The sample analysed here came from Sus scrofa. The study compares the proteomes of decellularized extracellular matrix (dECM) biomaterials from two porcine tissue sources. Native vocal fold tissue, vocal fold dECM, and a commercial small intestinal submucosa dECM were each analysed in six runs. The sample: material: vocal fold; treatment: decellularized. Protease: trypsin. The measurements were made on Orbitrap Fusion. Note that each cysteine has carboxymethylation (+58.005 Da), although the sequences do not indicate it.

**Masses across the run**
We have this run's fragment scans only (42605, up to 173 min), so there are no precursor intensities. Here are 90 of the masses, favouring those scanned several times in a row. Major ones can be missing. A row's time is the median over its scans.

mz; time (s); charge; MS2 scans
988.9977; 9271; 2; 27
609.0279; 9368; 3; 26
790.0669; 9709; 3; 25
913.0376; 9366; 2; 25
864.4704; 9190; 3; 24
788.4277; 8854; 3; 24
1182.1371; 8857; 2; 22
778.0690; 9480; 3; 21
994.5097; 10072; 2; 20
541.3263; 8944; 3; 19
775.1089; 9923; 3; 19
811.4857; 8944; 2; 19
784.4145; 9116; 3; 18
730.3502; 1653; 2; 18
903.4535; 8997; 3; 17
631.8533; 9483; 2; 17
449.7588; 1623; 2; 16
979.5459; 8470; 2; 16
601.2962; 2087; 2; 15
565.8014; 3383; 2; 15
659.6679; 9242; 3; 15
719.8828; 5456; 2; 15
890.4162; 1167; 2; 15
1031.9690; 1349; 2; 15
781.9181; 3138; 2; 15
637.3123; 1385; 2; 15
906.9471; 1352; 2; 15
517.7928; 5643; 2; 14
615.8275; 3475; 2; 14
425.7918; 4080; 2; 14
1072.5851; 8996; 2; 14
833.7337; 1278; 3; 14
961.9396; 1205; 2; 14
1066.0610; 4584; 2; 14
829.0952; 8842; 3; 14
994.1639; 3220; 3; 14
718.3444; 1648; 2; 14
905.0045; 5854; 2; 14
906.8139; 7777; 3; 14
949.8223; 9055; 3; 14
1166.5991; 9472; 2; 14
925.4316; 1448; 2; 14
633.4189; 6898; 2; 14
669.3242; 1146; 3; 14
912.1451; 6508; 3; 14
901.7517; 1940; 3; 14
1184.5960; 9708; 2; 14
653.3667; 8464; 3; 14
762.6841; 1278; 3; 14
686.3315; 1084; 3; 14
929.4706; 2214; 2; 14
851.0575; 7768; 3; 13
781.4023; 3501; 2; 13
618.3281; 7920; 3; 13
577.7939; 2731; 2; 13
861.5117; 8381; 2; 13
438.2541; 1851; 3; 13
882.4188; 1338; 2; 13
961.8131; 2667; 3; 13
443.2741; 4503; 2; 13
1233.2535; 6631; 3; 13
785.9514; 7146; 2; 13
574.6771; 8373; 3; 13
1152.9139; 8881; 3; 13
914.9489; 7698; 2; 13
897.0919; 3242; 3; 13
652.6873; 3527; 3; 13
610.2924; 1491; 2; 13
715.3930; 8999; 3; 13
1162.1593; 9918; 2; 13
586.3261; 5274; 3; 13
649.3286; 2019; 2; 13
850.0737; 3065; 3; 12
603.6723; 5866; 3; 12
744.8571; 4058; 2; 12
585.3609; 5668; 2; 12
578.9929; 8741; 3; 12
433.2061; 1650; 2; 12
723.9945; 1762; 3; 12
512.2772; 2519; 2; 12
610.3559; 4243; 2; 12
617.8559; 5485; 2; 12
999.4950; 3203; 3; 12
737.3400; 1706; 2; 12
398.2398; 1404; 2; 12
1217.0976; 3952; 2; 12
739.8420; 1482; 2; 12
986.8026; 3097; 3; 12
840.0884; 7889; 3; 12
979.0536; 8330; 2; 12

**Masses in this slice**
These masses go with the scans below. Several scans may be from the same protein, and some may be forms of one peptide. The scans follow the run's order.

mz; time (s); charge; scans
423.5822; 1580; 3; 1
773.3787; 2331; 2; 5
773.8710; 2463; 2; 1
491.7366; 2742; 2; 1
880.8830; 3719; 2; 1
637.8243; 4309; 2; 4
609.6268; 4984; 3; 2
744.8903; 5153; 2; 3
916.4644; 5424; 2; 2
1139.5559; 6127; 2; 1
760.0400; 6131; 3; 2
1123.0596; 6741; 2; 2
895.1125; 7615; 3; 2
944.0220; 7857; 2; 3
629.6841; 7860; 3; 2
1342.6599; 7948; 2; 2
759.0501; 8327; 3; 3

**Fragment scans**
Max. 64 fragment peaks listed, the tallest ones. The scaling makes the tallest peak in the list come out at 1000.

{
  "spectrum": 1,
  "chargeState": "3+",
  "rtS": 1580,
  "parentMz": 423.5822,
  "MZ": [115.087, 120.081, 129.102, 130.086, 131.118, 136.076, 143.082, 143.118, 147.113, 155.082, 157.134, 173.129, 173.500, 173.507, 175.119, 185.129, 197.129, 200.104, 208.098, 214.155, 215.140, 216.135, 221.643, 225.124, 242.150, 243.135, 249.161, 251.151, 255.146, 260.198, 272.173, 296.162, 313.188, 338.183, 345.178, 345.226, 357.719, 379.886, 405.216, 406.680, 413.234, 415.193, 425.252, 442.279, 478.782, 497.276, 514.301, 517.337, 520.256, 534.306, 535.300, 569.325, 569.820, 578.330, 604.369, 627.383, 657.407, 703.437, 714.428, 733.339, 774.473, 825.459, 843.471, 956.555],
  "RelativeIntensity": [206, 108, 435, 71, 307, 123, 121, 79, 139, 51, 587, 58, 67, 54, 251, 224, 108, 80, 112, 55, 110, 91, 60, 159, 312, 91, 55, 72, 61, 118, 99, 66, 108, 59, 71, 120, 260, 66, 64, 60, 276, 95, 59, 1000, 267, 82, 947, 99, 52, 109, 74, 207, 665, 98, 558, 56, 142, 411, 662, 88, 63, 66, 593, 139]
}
Proposed sequence: LQALEGSKPGLR (99%)
Annotated peaks: 175.12 = y(1) +R; 345.23 = y(3) +GL; 442.28 = y(4) +P; 221.64 = y(4)^2; 657.41 = y(6) +SK; 714.43 = y(7) +G; 357.72 = y(7)^2; 843.47 = y(8) +E; 956.56 = y(9) +L; 478.78 = y(9)^2; 514.30 = y(10)^2 +A; 578.33 = y(11)^2 +Q; 242.15 = b(2) +LQ; 313.19 = b(3) +A; 425.25 = y(4)-17; 825.46 = y(8)-18; 413.23 = y(8)-18^2; 569.33 = y(11)-18^2; 569.82 = y(11)-17^2; 225.12 = b(2)-17; 296.16 = b(3)-17; 214.16 = a(2); 155.08 = internal PG; 157.13 = internal AL-28; 185.13 = internal AL; 200.10 = internal QA; 215.14 = internal LE-28; 216.14 = internal SK; 243.14 = internal LE
Probable co-eluting peptide: AAVSSGIIK (2+), giving 143.08 = b(2); 147.11 = y(1); 260.20 = y(2); 517.34 = y(5); 604.37 = y(6); 703.44 = y(7); 774.47 = y(8)

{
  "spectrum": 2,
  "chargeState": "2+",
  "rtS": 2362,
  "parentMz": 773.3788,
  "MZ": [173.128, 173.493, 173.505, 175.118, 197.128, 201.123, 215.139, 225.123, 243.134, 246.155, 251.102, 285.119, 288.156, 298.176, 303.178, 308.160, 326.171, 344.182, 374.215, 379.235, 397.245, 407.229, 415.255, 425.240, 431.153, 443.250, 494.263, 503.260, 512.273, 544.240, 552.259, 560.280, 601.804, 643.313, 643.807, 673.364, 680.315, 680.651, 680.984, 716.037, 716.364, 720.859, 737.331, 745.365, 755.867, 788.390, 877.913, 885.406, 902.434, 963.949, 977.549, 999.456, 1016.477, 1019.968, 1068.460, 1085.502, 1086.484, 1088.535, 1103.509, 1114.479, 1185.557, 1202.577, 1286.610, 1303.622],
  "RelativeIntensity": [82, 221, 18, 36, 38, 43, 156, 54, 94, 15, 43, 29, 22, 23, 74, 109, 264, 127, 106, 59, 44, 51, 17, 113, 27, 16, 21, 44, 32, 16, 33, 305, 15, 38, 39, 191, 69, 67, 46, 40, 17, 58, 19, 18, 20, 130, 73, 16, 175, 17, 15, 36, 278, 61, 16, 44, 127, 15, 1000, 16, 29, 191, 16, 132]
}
Proposed sequence: ELTVSNNDIGEAGAR (99%)
Annotated peaks: 175.12 = y(1) +R; 246.16 = y(2) +A; 303.18 = y(3) +G; 374.22 = y(4) +A; 503.26 = y(5) +E; 560.28 = y(6) +G; 673.36 = y(7) +I; 788.39 = y(8) +D; 902.43 = y(9) +N; 1016.48 = y(10) +N; 1103.51 = y(11) +S; 552.26 = y(11)^2; 1202.58 = y(12) +V; 1303.62 = y(13) +T; 243.13 = b(2) +EL; 344.18 = b(3) +T; 443.25 = b(4) +V; 885.41 = y(9)-17; 999.46 = y(10)-17; 1085.50 = y(11)-18; 1086.48 = y(11)-17; 1185.56 = y(12)-17; 643.31 = y(13)-18^2; 643.81 = y(13)-17^2; 225.12 = b(2)-18; 326.17 = b(3)-18; 425.24 = b(4)-18; 512.27 = b(5)-18; 215.14 = a(2); 415.26 = a(4); 173.13 = internal TV-28; 201.12 = internal TV; 288.16 = internal TVS; 431.15 = internal SNND

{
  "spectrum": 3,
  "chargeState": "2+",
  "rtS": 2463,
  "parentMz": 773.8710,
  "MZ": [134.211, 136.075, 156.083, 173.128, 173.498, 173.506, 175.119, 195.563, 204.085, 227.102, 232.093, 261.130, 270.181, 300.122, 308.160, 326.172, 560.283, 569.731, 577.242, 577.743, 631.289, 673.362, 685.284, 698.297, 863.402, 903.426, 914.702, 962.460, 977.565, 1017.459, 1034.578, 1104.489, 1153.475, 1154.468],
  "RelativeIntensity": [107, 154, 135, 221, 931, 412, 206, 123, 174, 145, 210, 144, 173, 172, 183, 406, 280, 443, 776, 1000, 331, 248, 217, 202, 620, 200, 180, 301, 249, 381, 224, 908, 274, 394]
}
Against scan 2, this peptide measures about 0.98 Da heavier. Shared peaks include that scan's y(1), y(6) and y(7). Shifted by that mass: scan 2's y(9) to 903.43, y(10) to 1017.46, y(11) to 1104.49.
Proposed sequence: ELTVSNN(deam)DIGEAGAR (80%); else ELTVSN(deam)NDIGEAGAR (10%)
Annotated peaks (first sequence): 175.12 = y(1) +R; 560.28 = y(6); 673.36 = y(7) +I; 903.43 = y(9) +N(deam)D; 1017.46 = y(10) +N; 1104.49 = y(11) +S; 326.17 = b(3)-18

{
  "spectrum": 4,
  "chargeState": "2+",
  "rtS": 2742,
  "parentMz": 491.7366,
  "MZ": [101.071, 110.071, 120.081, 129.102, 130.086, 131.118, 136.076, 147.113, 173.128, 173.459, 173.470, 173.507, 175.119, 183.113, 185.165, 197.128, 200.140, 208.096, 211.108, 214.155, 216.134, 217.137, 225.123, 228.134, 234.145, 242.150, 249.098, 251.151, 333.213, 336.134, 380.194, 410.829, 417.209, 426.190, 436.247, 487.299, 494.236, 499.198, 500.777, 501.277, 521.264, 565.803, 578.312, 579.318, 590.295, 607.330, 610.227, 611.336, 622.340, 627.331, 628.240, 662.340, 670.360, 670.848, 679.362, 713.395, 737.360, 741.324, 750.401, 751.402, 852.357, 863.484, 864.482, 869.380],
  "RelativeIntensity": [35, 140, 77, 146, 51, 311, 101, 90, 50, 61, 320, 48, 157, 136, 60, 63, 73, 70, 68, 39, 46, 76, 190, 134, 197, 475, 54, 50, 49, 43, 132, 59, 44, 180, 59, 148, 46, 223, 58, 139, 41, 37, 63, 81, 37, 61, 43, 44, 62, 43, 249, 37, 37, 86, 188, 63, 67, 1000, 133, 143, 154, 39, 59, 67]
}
Proposed sequence: LQLEYCR (99%)
Annotated peaks: 175.12 = y(1) +R; 336.13 = y(2) +C; 499.20 = y(3) +Y; 628.24 = y(4) +E; 741.32 = y(5) +L; 869.38 = y(6) +Q; 242.15 = b(2) +LQ; 610.23 = y(4)-18; 852.36 = y(6)-17; 426.19 = y(6)-18^2; 225.12 = b(2)-17; 214.16 = a(2); 101.07 = Imm-Q; 136.08 = Imm-Y

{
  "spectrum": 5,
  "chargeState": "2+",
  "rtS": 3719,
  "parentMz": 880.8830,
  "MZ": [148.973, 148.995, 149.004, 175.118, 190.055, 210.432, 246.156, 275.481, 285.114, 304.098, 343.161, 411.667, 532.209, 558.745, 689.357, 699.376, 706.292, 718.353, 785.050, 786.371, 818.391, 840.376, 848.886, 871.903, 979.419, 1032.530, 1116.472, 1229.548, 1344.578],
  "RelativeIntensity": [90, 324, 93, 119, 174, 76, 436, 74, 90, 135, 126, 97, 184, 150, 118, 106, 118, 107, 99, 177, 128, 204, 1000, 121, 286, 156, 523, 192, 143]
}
Proposed sequence: (ac)-M(ox)NLDIHCEQLSDAR (99%)
Annotated peaks: 175.12 = y(1) +R; 246.16 = y(2) +A; 689.36 = y(6); 818.39 = y(7) +E; 979.42 = y(8) +C; 1116.47 = y(9) +H; 558.75 = y(9)^2; 1229.55 = y(10) +I; 1344.58 = y(11) +D; 786.37 = y(13)^2 +NL; 190.06 = b(1) +(ac)-M(ox); 304.10 = b(2) +N; 532.21 = b(4) +LD; 718.35 = b(6)-64; 848.89 = parent-64^2; 343.16 = internal NLD

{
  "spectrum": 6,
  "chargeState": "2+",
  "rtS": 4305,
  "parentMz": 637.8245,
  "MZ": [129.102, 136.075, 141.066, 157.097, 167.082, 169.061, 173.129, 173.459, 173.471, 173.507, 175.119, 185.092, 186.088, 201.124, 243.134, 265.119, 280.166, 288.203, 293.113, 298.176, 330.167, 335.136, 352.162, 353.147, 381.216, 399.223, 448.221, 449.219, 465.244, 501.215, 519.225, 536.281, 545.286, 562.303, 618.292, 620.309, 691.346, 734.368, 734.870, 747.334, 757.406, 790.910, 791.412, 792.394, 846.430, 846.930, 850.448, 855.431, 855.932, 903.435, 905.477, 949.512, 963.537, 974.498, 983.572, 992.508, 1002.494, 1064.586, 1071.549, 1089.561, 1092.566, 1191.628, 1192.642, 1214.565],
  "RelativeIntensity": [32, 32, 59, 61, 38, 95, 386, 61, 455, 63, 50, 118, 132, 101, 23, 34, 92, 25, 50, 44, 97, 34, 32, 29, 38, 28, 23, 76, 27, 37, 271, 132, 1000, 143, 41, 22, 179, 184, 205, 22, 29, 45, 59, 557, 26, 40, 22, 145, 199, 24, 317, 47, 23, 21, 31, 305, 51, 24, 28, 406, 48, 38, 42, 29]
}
Proposed sequence: ANPSLTELCLR (99%)
Annotated peaks: 175.12 = y(1) +R; 288.20 = y(2) +L; 449.22 = y(3) +C; 562.30 = y(4) +L; 691.35 = y(5) +E; 792.39 = y(6) +T; 905.48 = y(7) +L; 992.51 = y(8) +S; 1089.56 = y(9) +P; 545.29 = y(9)^2; 186.09 = b(2) +AN; 974.50 = y(8)-18; 1071.55 = y(9)-18; 536.28 = y(9)-18^2; 169.06 = b(2)-17; 352.16 = b(4)-18; 353.15 = b(4)-17; 465.24 = b(5)-18; 157.10 = internal PS-28; 167.08 = internal PS-18; 173.13 = internal SL-28; 185.09 = internal PS; 201.12 = internal SL; 243.13 = internal EL; 280.17 = internal PSL-18; 298.18 = internal PSL; 399.22 = internal PSLT

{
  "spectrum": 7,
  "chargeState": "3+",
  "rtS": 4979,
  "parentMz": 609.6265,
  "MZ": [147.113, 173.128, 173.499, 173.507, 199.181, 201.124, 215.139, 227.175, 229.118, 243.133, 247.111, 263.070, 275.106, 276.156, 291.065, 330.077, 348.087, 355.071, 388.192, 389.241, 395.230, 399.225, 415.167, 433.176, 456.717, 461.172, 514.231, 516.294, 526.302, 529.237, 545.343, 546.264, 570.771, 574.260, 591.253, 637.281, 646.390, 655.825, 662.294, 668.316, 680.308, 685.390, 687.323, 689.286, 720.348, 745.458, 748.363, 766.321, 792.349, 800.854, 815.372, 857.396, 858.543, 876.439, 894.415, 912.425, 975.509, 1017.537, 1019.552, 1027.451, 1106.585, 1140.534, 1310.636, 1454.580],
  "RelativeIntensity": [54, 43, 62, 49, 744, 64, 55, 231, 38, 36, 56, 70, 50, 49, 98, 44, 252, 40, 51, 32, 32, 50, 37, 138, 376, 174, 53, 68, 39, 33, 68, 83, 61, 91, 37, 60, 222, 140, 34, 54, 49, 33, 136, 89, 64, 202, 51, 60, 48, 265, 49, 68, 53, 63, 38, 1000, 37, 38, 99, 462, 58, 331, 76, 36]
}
Proposed sequence: LLCEGLLDPQCHLEK (99%)
Annotated peaks: 147.11 = y(1) +K; 276.16 = y(2) +E; 389.24 = y(3) +L; 526.30 = y(4) +H; 687.32 = y(5) +C; 815.37 = y(6) +Q; 912.43 = y(7) +P; 456.72 = y(7)^2; 1027.45 = y(8) +D; 514.23 = y(8)^2; 1140.53 = y(9) +L; 570.77 = y(9)^2; 1310.64 = y(11) +GL; 655.83 = y(11)^2; 720.35 = y(12)^2 +E; 800.85 = y(13)^2 +C; 857.40 = y(14)^2 +L; 227.18 = b(2) +LL; 388.19 = b(3) +C; 574.26 = b(5) +EG; 894.42 = y(7)-18; 792.35 = y(13)-17^2; 199.18 = a(2); 546.26 = a(5); 215.14 = internal LE-28; 229.12 = internal LD; 243.13 = internal LE; 247.11 = internal LC-28; 263.07 = internal CE-28; 275.11 = internal LC; 291.07 = internal CE; 330.08 = internal CEG-18; 348.09 = internal CEG; 399.23 = internal GLLD; 461.17 = internal LCEG; 637.28 = internal PQCHL; 766.32 = internal PQCHLE
Probable co-eluting peptide: LSCLVTGLVTR (2+), giving 201.12 = b(2); 545.34 = y(5); 646.39 = y(6); 745.46 = y(7); 858.54 = y(8); 1019.55 = y(9); 1106.59 = y(10)

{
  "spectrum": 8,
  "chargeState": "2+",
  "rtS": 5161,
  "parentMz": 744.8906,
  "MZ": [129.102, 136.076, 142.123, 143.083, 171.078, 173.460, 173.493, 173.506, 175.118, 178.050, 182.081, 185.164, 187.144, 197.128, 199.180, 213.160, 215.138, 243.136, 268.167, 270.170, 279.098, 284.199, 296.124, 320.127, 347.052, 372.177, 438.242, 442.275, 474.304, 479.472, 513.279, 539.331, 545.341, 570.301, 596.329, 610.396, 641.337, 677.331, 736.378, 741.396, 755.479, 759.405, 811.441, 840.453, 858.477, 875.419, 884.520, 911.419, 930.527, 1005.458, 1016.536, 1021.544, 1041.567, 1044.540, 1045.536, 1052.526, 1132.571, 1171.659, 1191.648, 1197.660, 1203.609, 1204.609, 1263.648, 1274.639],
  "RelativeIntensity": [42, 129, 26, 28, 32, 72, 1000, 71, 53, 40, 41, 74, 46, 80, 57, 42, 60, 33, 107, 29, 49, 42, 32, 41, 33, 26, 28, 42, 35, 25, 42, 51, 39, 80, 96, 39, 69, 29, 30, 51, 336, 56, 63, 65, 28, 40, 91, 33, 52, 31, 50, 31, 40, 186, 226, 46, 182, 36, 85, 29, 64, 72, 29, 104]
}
Proposed sequence: LTAASCEPLASVLR (99%)
Annotated peaks: 175.12 = y(1) +R; 474.30 = y(4) +SVL; 545.34 = y(5) +A; 755.48 = y(7) +PL; 884.52 = y(8) +E; 1045.54 = y(9) +C; 1132.57 = y(10) +S; 1203.61 = y(11) +A; 1274.64 = y(12) +A; 215.14 = b(2) +LT; 197.13 = b(2)-18; 268.17 = b(3)-18; 187.14 = a(2); 736.38 = parent-17^2; 1204.61 = y(11) M+1

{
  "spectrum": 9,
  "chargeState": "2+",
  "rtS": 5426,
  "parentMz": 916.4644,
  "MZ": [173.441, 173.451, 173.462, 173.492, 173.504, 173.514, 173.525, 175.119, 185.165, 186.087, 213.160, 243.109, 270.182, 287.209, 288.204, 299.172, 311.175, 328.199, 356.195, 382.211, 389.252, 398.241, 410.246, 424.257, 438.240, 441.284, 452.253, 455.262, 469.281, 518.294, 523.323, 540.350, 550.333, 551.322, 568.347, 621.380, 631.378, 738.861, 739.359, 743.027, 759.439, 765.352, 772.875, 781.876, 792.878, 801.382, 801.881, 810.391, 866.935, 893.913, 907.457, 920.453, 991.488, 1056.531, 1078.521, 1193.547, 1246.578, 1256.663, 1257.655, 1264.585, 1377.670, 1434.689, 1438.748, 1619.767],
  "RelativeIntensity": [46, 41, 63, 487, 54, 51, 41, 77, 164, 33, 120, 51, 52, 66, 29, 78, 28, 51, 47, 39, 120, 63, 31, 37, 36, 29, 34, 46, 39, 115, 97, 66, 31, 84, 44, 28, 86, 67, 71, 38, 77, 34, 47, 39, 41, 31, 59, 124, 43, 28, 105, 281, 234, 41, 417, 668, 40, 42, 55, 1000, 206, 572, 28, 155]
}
Proposed sequence: VLGQGLADSACQLETLR (99%)
Annotated peaks: 175.12 = y(1) +R; 288.20 = y(2) +L; 389.25 = y(3) +T; 518.29 = y(4) +E; 631.38 = y(5) +L; 759.44 = y(6) +Q; 920.45 = y(7) +C; 991.49 = y(8) +A; 1078.52 = y(9) +S; 1193.55 = y(10) +D; 1264.59 = y(11) +A; 1377.67 = y(12) +L; 1434.69 = y(13) +G; 781.88 = y(14)^2 +Q; 1619.77 = y(15) +G; 810.39 = y(15)^2; 866.94 = y(16)^2 +L; 213.16 = b(2) +VL; 270.18 = b(3) +G; 398.24 = b(4) +Q; 455.26 = b(5) +G; 568.35 = b(6) +L; 1246.58 = y(11)-18; 772.88 = y(14)-18^2; 801.38 = y(15)-18^2; 801.88 = y(15)-17^2; 438.24 = b(5)-17; 550.33 = b(6)-18; 551.32 = b(6)-17; 185.17 = a(2); 540.35 = a(6); 907.46 = parent-18^2; 186.09 = internal GQ; 243.11 = internal GQG; 299.17 = internal LGQ; 356.20 = internal LGQG

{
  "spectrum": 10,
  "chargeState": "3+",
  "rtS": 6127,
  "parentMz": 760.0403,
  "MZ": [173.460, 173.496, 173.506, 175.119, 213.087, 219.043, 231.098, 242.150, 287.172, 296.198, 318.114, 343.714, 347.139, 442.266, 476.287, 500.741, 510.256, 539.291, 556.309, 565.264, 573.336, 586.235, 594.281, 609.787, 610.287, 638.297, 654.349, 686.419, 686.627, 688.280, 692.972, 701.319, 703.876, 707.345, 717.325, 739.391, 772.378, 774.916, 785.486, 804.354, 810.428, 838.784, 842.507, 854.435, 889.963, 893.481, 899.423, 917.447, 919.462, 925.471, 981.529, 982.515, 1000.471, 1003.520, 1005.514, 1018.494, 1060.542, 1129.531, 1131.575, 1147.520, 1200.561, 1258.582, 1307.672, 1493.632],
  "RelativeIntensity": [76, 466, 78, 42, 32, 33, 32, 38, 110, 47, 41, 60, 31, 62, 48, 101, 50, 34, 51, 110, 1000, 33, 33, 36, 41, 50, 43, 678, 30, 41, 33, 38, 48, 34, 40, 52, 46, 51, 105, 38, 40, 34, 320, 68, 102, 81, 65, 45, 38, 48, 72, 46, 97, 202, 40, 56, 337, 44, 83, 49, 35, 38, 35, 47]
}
Proposed sequence: LSLQNCSLTEAGCGVLPSTLR (99%)
Annotated peaks: 175.12 = y(1) +R; 476.29 = y(4) +STL; 573.34 = y(5) +P; 287.17 = y(5)^2; 686.42 = y(6) +L; 343.71 = y(6)^2; 785.49 = y(7) +V; 842.51 = y(8) +G; 1003.52 = y(9) +C; 1060.54 = y(10) +G; 1131.58 = y(11) +A; 442.27 = b(4); 556.31 = b(5) +N; 717.33 = b(6) +C; 804.35 = b(7) +S; 917.45 = b(8) +L; 1018.49 = b(9) +T; 1147.52 = b(10) +E; 1493.63 = b(14); 772.38 = y(15)-18^2; 296.20 = b(3)-18; 539.29 = b(5)-17; 899.42 = b(8)-18; 1000.47 = b(9)-18; 1129.53 = b(10)-18; 1200.56 = b(11)-18; 1258.58 = b(12)-17; 213.09 = internal TE-18; 219.04 = internal GC; 231.10 = internal TE; 242.15 = internal LQ; 318.11 = internal CGV

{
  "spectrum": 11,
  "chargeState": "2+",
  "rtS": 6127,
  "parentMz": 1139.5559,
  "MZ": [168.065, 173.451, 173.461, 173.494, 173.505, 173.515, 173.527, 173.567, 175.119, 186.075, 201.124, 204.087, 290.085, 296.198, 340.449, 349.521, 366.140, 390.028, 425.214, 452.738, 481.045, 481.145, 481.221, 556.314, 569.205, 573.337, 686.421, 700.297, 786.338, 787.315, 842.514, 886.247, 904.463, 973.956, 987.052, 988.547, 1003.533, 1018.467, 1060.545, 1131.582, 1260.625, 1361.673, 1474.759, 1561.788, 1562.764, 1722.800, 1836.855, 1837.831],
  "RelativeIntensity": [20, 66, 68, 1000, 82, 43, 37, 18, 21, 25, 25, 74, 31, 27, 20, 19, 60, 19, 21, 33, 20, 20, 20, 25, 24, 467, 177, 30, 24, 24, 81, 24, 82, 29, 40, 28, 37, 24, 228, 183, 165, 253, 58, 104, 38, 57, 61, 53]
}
The same neutral mass as scan 10, in a different charge state and at about the same time. Recurring here: scan 10's b(5), y(1), y(5), y(6), y(8), y(9), y(10) and y(11).
Proposed sequence: LSLQNCSLTEAGCGVLPSTLR (99%)
Annotated peaks: 175.12 = y(1) +R; 573.34 = y(5); 686.42 = y(6) +L; 842.51 = y(8) +GV; 1003.53 = y(9) +C; 1060.55 = y(10) +G; 1131.58 = y(11) +A; 1260.63 = y(12) +E; 1361.67 = y(13) +T; 1474.76 = y(14) +L; 1561.79 = y(15) +S; 1722.80 = y(16) +C; 1836.86 = y(17) +N; 201.12 = b(2) +LS; 556.31 = b(5) +LQN; 973.96 = y(18)-18^2; 296.20 = b(3)-18; 700.30 = b(6)-17; 786.34 = b(7)-18

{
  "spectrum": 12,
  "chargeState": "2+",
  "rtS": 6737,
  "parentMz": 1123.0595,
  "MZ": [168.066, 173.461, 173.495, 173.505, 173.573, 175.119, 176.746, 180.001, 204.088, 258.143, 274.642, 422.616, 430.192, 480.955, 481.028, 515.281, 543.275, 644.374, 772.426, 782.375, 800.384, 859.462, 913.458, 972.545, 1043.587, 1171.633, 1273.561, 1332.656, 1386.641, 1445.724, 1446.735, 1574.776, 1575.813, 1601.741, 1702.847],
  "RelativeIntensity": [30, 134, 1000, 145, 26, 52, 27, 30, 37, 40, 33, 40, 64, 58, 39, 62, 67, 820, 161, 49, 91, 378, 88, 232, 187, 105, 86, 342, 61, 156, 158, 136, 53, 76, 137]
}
Proposed sequence: LGDSGIQELCQALSQPGTTLR (99%)
Annotated peaks: 175.12 = y(1) +R; 644.37 = y(6); 772.43 = y(7) +Q; 859.46 = y(8) +S; 972.55 = y(9) +L; 1043.59 = y(10) +A; 1171.63 = y(11) +Q; 1332.66 = y(12) +C; 1445.72 = y(13) +L; 1574.78 = y(14) +E; 1702.85 = y(15) +Q; 430.19 = b(5); 543.28 = b(6) +I; 800.38 = b(8) +QE; 913.46 = b(9) +L; 1273.56 = b(12) +CQA; 1386.64 = b(13) +L; 1601.74 = b(15) +SQ; 782.38 = b(8)-18; 258.14 = a(3); 515.28 = a(6); 1446.74 = y(13) M+1

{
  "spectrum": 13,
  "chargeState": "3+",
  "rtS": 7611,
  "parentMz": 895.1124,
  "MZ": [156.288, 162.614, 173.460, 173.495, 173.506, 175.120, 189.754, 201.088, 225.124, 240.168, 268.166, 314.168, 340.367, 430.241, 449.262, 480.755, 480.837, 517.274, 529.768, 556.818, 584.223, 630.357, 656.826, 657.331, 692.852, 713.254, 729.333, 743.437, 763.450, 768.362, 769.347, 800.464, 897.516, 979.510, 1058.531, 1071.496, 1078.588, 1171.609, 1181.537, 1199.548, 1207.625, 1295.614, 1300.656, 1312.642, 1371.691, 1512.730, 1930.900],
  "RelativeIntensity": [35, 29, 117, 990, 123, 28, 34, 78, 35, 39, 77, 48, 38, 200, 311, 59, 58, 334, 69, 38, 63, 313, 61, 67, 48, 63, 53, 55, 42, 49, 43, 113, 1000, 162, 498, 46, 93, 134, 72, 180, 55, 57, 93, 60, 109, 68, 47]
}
Proposed sequence: ELDLGSNGLGDAGIAELCPGLLSPASR (99%)
Annotated peaks: 175.12 = y(1) +R; 430.24 = y(4) +PAS; 517.27 = y(5) +S; 630.36 = y(6) +L; 743.44 = y(7) +L; 800.46 = y(8) +G; 897.52 = y(9) +P; 449.26 = y(9)^2; 1058.53 = y(10) +C; 529.77 = y(10)^2; 1171.61 = y(11) +L; 1300.66 = y(12) +E; 1371.69 = y(13) +A; 729.33 = b(7); 1071.50 = b(11); 1199.55 = b(13) +AG; 1312.64 = b(14) +I; 1512.73 = b(16) +AE; 225.12 = b(2)-18; 768.36 = b(8)-18; 1181.54 = b(13)-18; 1295.61 = b(14)-17; 201.09 = internal AE; 268.17 = internal PGL; 314.17 = internal IAE

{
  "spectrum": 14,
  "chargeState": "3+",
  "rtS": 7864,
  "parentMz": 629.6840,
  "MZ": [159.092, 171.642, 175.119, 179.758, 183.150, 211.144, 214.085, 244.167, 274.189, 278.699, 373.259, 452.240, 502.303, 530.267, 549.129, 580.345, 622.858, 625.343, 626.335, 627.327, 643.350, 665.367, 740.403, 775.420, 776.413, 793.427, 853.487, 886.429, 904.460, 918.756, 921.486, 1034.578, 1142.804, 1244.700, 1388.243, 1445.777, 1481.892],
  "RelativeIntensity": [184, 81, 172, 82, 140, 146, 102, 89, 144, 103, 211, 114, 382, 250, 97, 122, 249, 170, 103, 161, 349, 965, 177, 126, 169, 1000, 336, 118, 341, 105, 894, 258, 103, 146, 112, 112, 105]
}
Proposed sequence: WTELLPLLQQYEVVR (99%)
Annotated peaks: 175.12 = y(1) +R; 274.19 = y(2) +V; 373.26 = y(3) +V; 502.30 = y(4) +E; 665.37 = y(5) +Y; 793.43 = y(6) +Q; 921.49 = y(7) +Q; 1034.58 = y(8) +L; 1244.70 = y(10) +PL; 622.86 = y(10)^2; 530.27 = b(4); 643.35 = b(5) +L; 740.40 = b(6) +P; 853.49 = b(7) +L; 775.42 = y(6)-18; 904.46 = y(7)-17; 452.24 = y(7)-18^2; 625.34 = b(5)-18; 183.15 = internal LP-28; 211.14 = internal LP; 580.35 = internal PLLQQ; 159.09 = Imm-W

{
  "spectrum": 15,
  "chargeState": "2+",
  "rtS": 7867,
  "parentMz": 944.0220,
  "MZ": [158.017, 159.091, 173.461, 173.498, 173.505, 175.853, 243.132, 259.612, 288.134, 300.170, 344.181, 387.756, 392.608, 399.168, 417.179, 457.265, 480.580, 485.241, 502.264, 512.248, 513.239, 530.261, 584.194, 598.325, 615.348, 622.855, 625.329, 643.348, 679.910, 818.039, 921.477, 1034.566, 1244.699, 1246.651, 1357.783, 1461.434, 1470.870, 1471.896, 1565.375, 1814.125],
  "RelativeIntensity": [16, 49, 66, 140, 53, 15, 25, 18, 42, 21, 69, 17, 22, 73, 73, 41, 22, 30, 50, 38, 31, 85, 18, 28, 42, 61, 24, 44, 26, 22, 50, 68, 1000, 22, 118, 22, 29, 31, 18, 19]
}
Same neutral mass as scan 14, in a different charge state and at about the same time. Recurring here: that scan's b(4), b(5), y(7), y(8), y(10) and y(10)^2.
Proposed sequence: WTELLPLLQQYEVVR (90%)
Annotated peaks: 921.48 = y(7); 1034.57 = y(8) +L; 1244.70 = y(10) +PL; 622.86 = y(10)^2; 1357.78 = y(11) +L; 1470.87 = y(12) +L; 288.13 = b(2) +WT; 417.18 = b(3) +E; 530.26 = b(4) +L; 643.35 = b(5) +L; 399.17 = b(3)-18; 512.25 = b(4)-18; 625.33 = b(5)-18; 502.26 = a(4); 615.35 = a(5); 243.13 = internal EL; 344.18 = internal TEL; 457.27 = internal TELL; 159.09 = Imm-W

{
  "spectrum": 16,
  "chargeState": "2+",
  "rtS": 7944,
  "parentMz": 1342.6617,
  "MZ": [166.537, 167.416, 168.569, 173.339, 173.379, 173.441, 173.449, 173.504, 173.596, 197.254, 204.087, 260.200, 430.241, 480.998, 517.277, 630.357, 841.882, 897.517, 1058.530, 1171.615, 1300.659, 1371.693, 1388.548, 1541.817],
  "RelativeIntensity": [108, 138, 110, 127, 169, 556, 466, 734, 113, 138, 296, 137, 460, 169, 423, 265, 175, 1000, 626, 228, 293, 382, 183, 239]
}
Relative to scan 13, the neutral mass is about 0.99 Da heavier. The peaks in common include that scan's y(4), y(5), y(6), y(9), y(10), y(11), y(12) and y(13).
Proposed sequence: ELDLGSN(deam)GLGDAGIAELCPGLLSPASR (80%); else ELDLGSNGLGDAGIAELCPGLLSPASR at M+1 (10%)
Annotated peaks (first sequence): 430.24 = y(4); 517.28 = y(5) +S; 630.36 = y(6) +L; 897.52 = y(9) +PGL; 1058.53 = y(10) +C; 1171.62 = y(11) +L; 1300.66 = y(12) +E; 1371.69 = y(13) +A

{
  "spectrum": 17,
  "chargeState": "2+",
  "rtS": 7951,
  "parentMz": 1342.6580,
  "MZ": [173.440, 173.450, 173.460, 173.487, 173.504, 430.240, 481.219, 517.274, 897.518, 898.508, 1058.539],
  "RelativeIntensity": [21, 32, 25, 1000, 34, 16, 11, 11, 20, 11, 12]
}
Compared with scan 13, this peptide measures about 0.99 Da heavier. The peaks in common include that scan's y(4), y(5), y(9) and y(10).
Proposed sequence: ELDLGSN(deam)GLGDAGIAELCPGLLSPASR (60%)
Annotated peaks: 430.24 = y(4); 517.27 = y(5) +S; 897.52 = y(9); 1058.54 = y(10) +C

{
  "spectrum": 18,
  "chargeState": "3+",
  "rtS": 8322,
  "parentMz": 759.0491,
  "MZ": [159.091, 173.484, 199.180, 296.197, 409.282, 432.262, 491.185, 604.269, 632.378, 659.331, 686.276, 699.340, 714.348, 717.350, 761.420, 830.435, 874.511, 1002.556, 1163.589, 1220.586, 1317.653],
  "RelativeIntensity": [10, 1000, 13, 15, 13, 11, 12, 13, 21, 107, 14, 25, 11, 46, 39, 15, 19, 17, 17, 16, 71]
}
Proposed sequence: LLCESLLQPGCQLESLWVK (99%)
Annotated peaks: 432.26 = y(3) +WVK; 632.38 = y(5) +SL; 761.42 = y(6) +E; 874.51 = y(7) +L; 1002.56 = y(8) +Q; 1163.59 = y(9) +C; 1317.65 = y(11) +PG; 659.33 = y(11)^2; 604.27 = b(5); 717.35 = b(6) +L; 830.44 = b(7) +L; 714.35 = y(12)-18^2; 699.34 = b(6)-18; 199.18 = a(2); 491.19 = internal LCES; 159.09 = Imm-W

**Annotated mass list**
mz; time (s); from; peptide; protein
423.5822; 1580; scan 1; LQALEGSKPGLR; RNH1
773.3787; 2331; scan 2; ELTVSNNDIGEAGAR; RNH1
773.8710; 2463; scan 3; ELTVSNN(deam)DIGEAGAR (site uncertain); RNH1
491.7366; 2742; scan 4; LQLEYCR; RNH1
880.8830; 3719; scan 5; (ac)-M(ox)NLDIHCEQLSDAR; RNH1
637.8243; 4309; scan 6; ANPSLTELCLR; RNH1
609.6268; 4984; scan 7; LLCEGLLDPQCHLEK; RNH1
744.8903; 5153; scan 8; LTAASCEPLASVLR; RNH1
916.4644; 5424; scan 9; VLGQGLADSACQLETLR; RNH1
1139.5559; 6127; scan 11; LSLQNCSLTEAGCGVLPSTLR; RNH1
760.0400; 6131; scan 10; LSLQNCSLTEAGCGVLPSTLR; RNH1
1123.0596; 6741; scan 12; LGDSGIQELCQALSQPGTTLR; RNH1
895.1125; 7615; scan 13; ELDLGSNGLGDAGIAELCPGLLSPASR; RNH1
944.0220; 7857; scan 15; WTELLPLLQQYEVVR; RNH1
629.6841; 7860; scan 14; WTELLPLLQQYEVVR; RNH1
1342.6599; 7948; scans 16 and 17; ELDLGSN(deam)GLGDAGIAELCPGLLSPASR (uncertain); RNH1
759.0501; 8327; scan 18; LLCESLLQPGCQLESLWVK; RNH1

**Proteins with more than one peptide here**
- Scans 1, 2, 3, 4, 5, 6, 7, 8, 9, 10, 11, 12, 13, 14, 15, 16 and 18: 13 peptides of Ribonuclease inhibitor (RNH1, P10775). These scans cover residues 1-29, 49-59, 85-105, 127-162, 169-200, 226-252, 298-316, 348-368 and 442-453 of its 456 residues. Scan 17 may belong here too.